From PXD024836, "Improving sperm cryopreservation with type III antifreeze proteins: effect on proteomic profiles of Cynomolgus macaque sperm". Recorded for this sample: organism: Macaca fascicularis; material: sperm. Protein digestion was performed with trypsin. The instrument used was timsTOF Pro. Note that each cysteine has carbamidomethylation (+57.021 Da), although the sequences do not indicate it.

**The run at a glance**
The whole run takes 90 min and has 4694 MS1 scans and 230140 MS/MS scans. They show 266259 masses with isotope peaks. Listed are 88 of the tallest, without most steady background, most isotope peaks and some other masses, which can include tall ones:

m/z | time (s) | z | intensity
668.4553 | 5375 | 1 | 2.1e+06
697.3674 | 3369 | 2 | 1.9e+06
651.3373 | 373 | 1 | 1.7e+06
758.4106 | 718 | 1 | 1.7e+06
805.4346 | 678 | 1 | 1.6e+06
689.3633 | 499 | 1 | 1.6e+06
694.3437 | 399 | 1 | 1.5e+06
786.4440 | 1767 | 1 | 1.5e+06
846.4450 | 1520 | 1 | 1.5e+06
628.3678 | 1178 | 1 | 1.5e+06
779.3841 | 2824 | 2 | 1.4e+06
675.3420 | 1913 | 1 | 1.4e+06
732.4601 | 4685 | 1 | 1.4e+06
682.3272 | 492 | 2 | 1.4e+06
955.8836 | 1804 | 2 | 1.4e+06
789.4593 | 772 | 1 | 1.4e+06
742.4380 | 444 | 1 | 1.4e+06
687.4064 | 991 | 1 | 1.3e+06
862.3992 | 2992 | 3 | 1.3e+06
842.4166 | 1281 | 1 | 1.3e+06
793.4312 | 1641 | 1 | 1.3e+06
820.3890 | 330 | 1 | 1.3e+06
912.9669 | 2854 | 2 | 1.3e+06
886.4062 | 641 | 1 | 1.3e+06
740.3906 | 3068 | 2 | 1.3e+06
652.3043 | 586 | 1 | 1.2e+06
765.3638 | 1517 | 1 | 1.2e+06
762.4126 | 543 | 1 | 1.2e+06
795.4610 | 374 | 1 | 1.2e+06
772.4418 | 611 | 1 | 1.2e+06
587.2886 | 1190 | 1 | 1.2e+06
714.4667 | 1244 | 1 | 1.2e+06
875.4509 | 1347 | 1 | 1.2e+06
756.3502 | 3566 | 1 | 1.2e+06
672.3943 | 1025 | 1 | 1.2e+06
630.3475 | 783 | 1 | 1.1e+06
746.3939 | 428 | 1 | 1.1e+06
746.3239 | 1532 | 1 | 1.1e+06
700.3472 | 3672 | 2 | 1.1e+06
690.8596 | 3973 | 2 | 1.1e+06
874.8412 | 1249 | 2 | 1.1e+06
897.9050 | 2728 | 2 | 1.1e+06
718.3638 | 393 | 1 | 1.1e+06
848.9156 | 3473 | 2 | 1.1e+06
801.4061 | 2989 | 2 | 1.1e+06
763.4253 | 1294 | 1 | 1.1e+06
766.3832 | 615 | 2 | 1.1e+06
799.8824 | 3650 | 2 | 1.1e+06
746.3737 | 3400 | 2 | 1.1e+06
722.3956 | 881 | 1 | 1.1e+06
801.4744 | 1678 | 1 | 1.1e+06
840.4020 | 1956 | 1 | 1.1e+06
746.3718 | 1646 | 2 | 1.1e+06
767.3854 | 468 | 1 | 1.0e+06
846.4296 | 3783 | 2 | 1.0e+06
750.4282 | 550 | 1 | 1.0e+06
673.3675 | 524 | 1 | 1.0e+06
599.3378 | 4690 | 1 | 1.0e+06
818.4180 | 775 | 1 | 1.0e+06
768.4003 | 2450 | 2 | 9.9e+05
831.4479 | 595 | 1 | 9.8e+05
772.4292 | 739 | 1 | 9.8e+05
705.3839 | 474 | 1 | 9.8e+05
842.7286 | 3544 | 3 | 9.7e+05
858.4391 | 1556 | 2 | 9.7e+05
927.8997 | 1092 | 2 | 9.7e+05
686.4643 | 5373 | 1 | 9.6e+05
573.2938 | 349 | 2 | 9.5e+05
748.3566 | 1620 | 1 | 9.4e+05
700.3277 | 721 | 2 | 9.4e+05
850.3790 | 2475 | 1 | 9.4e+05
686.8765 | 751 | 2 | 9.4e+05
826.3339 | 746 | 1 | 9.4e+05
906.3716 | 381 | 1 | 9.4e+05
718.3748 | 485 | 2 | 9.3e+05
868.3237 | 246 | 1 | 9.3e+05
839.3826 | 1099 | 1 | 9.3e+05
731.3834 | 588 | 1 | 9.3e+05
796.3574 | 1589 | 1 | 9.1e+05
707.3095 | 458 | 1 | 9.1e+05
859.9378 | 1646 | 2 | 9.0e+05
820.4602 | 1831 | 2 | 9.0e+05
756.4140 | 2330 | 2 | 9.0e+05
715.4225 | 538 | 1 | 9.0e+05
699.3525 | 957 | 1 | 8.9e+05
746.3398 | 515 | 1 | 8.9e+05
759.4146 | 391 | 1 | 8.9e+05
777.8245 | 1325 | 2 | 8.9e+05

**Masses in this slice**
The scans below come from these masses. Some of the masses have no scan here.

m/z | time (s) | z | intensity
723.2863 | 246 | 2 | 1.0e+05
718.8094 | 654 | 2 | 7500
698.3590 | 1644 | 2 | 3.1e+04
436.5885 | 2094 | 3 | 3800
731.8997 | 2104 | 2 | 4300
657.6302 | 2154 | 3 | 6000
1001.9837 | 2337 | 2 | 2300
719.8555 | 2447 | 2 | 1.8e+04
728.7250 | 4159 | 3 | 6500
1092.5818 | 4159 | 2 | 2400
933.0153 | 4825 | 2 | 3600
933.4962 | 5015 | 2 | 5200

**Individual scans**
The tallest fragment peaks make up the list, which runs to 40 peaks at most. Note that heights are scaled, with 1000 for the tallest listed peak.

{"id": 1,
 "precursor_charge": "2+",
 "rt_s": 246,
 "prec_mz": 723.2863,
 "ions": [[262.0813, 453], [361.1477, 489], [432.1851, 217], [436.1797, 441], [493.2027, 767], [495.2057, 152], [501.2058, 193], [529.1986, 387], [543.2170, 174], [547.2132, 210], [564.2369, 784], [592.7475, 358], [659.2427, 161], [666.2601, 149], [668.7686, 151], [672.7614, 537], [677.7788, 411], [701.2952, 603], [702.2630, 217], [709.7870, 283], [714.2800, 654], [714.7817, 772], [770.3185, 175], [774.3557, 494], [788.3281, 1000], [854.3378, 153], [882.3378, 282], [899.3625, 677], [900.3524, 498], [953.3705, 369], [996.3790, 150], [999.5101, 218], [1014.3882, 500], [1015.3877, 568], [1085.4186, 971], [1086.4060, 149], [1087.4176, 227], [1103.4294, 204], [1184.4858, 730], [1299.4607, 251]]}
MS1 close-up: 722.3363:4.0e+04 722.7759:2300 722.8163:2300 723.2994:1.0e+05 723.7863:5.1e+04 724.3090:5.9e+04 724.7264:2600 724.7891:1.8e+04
Annotated peaks: 436.18: y3, 493.20: y4, 564.24: y5, 701.30: y6, 788.33: y7, 899.36: y8, 1014.39: y9, 1085.42: y10, 543.22: y10++, 1184.49: y11, 592.75: y11++, 672.76: y12++, 262.08: b2, 361.15: b3, 432.19: b4, 547.21: b5, 882.34: b8, 953.37: b9, 1299.46: b12, 770.32: y7-H2O, 996.38: y9-H2O, 529.20: b5-H2O, 854.34: a8, 714.28: prec-H2O++, 714.78: prec-NH3++, 1015.39: y9 isotope
Putative IDs:
1. TCVADE(-h2o)SHAGCEK	75%
2. TCVADES(-h2o)HAGCEK	10%

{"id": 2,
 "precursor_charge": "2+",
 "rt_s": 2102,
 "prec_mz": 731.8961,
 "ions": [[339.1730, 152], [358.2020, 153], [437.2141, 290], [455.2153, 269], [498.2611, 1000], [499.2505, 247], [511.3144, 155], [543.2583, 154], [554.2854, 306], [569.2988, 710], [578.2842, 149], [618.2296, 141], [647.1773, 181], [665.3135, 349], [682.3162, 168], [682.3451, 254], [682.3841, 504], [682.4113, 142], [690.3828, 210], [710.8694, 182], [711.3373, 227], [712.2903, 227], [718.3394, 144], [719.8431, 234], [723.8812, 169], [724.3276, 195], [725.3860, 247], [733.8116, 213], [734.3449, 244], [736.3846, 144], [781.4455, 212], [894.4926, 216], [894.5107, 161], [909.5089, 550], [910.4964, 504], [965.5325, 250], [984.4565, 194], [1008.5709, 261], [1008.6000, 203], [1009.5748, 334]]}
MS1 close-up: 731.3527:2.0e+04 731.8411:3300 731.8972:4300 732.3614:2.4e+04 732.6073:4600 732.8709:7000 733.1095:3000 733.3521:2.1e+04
Annotated peaks: 498.26: y4, 569.30: y5, 682.38: y6, 781.45: y7, 909.51: y8, 1008.57: y9, 455.22: b5, 554.29: b6, 682.35: b7, 894.51: b9, 965.53: b10, 437.21: b5-H2O, 665.31: b7-NH3
Putative IDs:
1. PANTAVQVIAPPER	90%

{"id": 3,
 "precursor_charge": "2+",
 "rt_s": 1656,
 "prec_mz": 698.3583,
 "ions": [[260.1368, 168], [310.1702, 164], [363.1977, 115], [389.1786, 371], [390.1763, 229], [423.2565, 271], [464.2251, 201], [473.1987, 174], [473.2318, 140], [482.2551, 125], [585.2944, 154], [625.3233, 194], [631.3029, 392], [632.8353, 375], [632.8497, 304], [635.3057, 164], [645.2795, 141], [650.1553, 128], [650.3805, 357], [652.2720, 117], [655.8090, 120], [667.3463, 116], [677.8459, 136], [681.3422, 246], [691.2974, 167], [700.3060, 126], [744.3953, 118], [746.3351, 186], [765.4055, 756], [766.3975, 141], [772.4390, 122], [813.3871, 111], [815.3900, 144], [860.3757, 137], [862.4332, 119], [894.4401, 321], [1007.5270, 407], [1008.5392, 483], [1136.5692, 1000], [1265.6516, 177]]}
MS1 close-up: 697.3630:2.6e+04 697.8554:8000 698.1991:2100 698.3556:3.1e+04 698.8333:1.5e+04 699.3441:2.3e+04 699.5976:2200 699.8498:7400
Annotated peaks: 310.17: y2, 423.26: y3, 650.38: y5, 765.41: y6, 894.44: y7, 1007.53: y8, 1136.57: y9, 632.85: y10++, 260.14: b2, 389.18: b3, 631.30: b5, 746.34: b6, 860.38: b7, 1008.54: y8 isotope
Putative IDs:
1. MKELEDNLLYK	99%

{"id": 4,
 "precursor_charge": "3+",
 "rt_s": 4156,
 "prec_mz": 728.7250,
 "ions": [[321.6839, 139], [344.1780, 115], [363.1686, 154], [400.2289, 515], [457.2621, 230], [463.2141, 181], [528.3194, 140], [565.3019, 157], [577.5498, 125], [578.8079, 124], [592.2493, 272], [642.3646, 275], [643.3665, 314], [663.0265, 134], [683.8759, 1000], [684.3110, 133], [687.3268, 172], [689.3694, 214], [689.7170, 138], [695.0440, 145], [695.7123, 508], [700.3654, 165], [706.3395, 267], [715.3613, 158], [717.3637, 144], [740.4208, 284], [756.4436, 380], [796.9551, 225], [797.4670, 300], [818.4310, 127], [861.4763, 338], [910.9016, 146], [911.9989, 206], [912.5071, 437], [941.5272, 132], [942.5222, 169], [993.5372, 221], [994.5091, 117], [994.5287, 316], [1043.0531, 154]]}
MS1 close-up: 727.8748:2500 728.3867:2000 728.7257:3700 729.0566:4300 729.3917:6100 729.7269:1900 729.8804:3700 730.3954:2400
Annotated peaks: 400.23: y3, 528.32: y4, 642.36: y5, 321.68: y5++, 941.53: y7, 578.81: y9++, 683.88: y11++, 740.42: y12++, 796.96: y13++, 861.48: y14++, 912.00: y15++, 993.54: y16++, 695.04: y17+++, 463.21: b4, 592.25: b5, 818.43: b7, 687.33: b6-H2O, 344.18: internal-TEL, 457.26: internal-TELL, 912.51: y15++ isotope
Putative IDs:
1. TPYTELLPITNWLNKPQR	99%

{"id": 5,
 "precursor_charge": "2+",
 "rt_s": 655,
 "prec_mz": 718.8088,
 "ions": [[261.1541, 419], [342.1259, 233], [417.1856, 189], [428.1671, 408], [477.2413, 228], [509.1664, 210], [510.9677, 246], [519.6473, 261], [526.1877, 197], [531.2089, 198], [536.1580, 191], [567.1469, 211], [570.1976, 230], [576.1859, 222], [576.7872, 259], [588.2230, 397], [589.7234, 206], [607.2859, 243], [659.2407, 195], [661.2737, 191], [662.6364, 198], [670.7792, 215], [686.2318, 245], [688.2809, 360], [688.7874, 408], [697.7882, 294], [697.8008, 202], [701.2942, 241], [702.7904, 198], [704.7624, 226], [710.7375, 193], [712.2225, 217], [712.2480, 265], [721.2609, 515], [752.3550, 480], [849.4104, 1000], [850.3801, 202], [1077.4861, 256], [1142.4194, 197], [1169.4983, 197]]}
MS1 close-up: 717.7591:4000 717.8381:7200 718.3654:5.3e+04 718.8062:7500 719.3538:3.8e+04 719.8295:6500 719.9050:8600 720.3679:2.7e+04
Annotated peaks: 261.15: y2, 752.36: y6, 849.41: y7, 1077.49: y9, 588.22: b5, 342.13: b3-H2O
Putative IDs:
1. ETENNPFESQNK	90%

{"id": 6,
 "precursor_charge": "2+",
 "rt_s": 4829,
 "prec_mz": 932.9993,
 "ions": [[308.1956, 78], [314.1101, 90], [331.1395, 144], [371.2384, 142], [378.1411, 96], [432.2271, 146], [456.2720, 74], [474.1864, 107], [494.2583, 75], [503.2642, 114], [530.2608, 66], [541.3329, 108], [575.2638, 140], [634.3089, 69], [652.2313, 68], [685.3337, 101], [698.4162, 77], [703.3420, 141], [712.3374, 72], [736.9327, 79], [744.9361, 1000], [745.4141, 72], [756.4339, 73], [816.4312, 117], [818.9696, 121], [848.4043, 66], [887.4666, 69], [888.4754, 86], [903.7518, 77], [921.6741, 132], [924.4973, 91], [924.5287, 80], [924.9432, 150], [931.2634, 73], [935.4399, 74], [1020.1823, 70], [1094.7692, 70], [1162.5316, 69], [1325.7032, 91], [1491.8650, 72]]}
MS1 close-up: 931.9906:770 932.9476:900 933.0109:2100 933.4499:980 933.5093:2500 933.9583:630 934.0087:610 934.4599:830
Annotated peaks: 371.24: y3, 744.94: y14++, 924.50: prec-NH3++, 308.20: internal-PPI, 494.26: internal-PPIEG
Putative IDs:
1. NDFPPIEGVLLLGEPVR	60%

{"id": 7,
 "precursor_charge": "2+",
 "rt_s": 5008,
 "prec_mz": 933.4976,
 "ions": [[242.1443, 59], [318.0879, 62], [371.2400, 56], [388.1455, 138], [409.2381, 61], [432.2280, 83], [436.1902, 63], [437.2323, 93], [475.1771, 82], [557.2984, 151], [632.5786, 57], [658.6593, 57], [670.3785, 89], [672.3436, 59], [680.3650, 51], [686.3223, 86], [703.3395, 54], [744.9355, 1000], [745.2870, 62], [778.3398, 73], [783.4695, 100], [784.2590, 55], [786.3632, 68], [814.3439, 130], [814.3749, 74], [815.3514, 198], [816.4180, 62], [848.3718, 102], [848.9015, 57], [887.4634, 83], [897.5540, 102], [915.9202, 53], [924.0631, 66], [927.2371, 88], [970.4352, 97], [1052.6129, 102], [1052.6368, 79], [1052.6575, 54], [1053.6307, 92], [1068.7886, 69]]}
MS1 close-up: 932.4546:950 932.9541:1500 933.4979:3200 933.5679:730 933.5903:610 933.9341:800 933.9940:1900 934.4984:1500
Annotated peaks: 371.24: y3, 557.30: y5, 670.38: y6, 783.47: y7, 1052.64: y10, 744.94: y14++, 475.18: b4, 814.37: b7, 970.44: b9, 786.36: a7, 437.23: internal-PPIE
Putative IDs:
1. N(deam)DFPPIEGVLLLGEPVR	95%

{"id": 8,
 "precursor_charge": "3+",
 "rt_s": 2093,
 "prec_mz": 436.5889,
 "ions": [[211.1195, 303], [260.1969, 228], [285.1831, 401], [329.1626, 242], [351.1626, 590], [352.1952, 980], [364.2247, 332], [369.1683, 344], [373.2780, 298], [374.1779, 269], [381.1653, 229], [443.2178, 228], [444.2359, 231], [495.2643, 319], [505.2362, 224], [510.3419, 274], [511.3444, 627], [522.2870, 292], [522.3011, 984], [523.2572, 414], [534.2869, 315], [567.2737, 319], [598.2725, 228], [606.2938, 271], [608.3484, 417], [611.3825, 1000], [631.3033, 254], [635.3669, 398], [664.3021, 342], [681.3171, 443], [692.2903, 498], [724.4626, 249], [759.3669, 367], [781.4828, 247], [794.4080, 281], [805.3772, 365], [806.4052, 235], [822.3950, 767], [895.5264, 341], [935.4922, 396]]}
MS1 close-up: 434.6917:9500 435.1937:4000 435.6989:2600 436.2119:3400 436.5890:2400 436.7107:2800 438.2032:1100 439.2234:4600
Annotated peaks: 260.20: y2, 373.28: y3, 510.34: y4, 611.38: y5, 724.46: y6, 781.48: y7, 895.53: y8, 935.49: b9, 567.27: b6-NH3, 352.20: internal-ITH
Putative IDs:
1. ILGENGITHLIK	99%

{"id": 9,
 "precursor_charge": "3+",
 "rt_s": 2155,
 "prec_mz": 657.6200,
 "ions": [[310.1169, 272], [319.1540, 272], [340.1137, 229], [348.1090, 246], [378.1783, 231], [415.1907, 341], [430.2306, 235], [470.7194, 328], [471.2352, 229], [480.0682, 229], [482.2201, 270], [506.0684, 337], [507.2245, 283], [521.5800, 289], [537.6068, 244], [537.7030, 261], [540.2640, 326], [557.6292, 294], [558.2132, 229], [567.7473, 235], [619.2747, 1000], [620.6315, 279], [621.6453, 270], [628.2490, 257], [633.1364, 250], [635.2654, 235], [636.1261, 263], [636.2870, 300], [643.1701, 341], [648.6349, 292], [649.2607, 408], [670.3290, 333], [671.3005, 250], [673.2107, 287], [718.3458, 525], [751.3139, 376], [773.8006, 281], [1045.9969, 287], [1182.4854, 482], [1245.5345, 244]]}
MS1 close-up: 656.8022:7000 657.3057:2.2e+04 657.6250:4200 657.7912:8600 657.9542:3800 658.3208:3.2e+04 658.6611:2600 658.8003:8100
Annotated peaks: 319.15: y3, 482.22: y4, 619.27: y5, 718.35: y6, 1182.49: y10, 751.31: y13++, 671.30: b6-NH3
Putative IDs:
1. PMQLSMTEDGYVHYGDK	90%

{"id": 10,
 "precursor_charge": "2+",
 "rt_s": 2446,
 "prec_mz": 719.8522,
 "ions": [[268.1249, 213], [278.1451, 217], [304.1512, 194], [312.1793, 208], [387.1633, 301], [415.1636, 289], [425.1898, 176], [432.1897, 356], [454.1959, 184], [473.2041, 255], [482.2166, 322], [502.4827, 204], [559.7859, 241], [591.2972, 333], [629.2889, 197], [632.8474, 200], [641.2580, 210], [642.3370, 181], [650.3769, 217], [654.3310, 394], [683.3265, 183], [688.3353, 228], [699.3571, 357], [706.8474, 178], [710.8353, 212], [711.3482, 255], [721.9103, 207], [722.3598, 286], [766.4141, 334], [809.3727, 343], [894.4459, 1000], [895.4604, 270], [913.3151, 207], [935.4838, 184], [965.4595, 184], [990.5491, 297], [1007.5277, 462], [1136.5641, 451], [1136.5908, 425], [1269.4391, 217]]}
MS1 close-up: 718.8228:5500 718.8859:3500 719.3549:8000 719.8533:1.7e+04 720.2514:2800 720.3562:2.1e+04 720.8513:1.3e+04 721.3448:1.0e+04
Annotated peaks: 650.38: y5, 894.45: y7, 1007.53: y8, 1136.59: y9, 654.33: y10++, 432.19: b3, 559.79: y9-H2O++, 415.16: b3-NH3, 711.35: prec-NH3++
Putative IDs:
1. MK(carb)ELEDNLLYK	40%

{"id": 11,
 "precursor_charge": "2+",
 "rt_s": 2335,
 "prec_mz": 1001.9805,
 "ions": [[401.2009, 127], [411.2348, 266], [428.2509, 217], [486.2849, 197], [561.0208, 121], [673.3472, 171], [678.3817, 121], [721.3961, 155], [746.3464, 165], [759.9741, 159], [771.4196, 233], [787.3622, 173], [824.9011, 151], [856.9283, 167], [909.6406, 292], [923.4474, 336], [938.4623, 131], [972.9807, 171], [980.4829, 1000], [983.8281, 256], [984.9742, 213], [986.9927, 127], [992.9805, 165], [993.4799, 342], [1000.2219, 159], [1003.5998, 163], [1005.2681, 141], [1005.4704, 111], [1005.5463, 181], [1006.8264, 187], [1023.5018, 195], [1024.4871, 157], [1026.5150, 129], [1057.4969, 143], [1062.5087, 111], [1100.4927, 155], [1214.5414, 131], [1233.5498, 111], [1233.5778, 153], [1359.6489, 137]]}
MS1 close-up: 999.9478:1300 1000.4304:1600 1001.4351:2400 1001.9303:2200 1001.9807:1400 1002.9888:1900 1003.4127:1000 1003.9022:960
Annotated peaks: 721.40: y5, 923.45: y7, 980.48: y8, 771.42: b8, 1023.50: b10, 1100.49: y9-NH3, 1214.54: y10-H2O, 1062.51: b11-H2O, 992.98: prec-H2O++, 993.48: prec-NH3++
Putative IDs:
1. EALLSSAVDHGSDEVK(carb)FR	40%

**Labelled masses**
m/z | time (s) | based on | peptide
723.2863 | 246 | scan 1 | TCVADE(-h2o)SHAGCEK (site uncertain)
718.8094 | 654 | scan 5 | ETENNPFESQNK
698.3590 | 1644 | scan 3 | MKELEDNLLYK
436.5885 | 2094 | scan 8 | ILGENGITHLIK
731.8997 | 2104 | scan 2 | PANTAVQVIAPPER
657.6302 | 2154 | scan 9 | PMQLSMTEDGYVHYGDK
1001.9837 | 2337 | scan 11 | EALLSSAVDHGSDEVK(carb)FR (only a guess)
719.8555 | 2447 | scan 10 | MK(carb)ELEDNLLYK (only a guess)
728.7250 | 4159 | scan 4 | TPYTELLPITNWLNKPQR
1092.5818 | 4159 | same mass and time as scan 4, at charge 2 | TPYTELLPITNWLNKPQR
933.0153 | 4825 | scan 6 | NDFPPIEGVLLLGEPVR (uncertain)
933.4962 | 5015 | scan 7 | N(deam)DFPPIEGVLLLGEPVR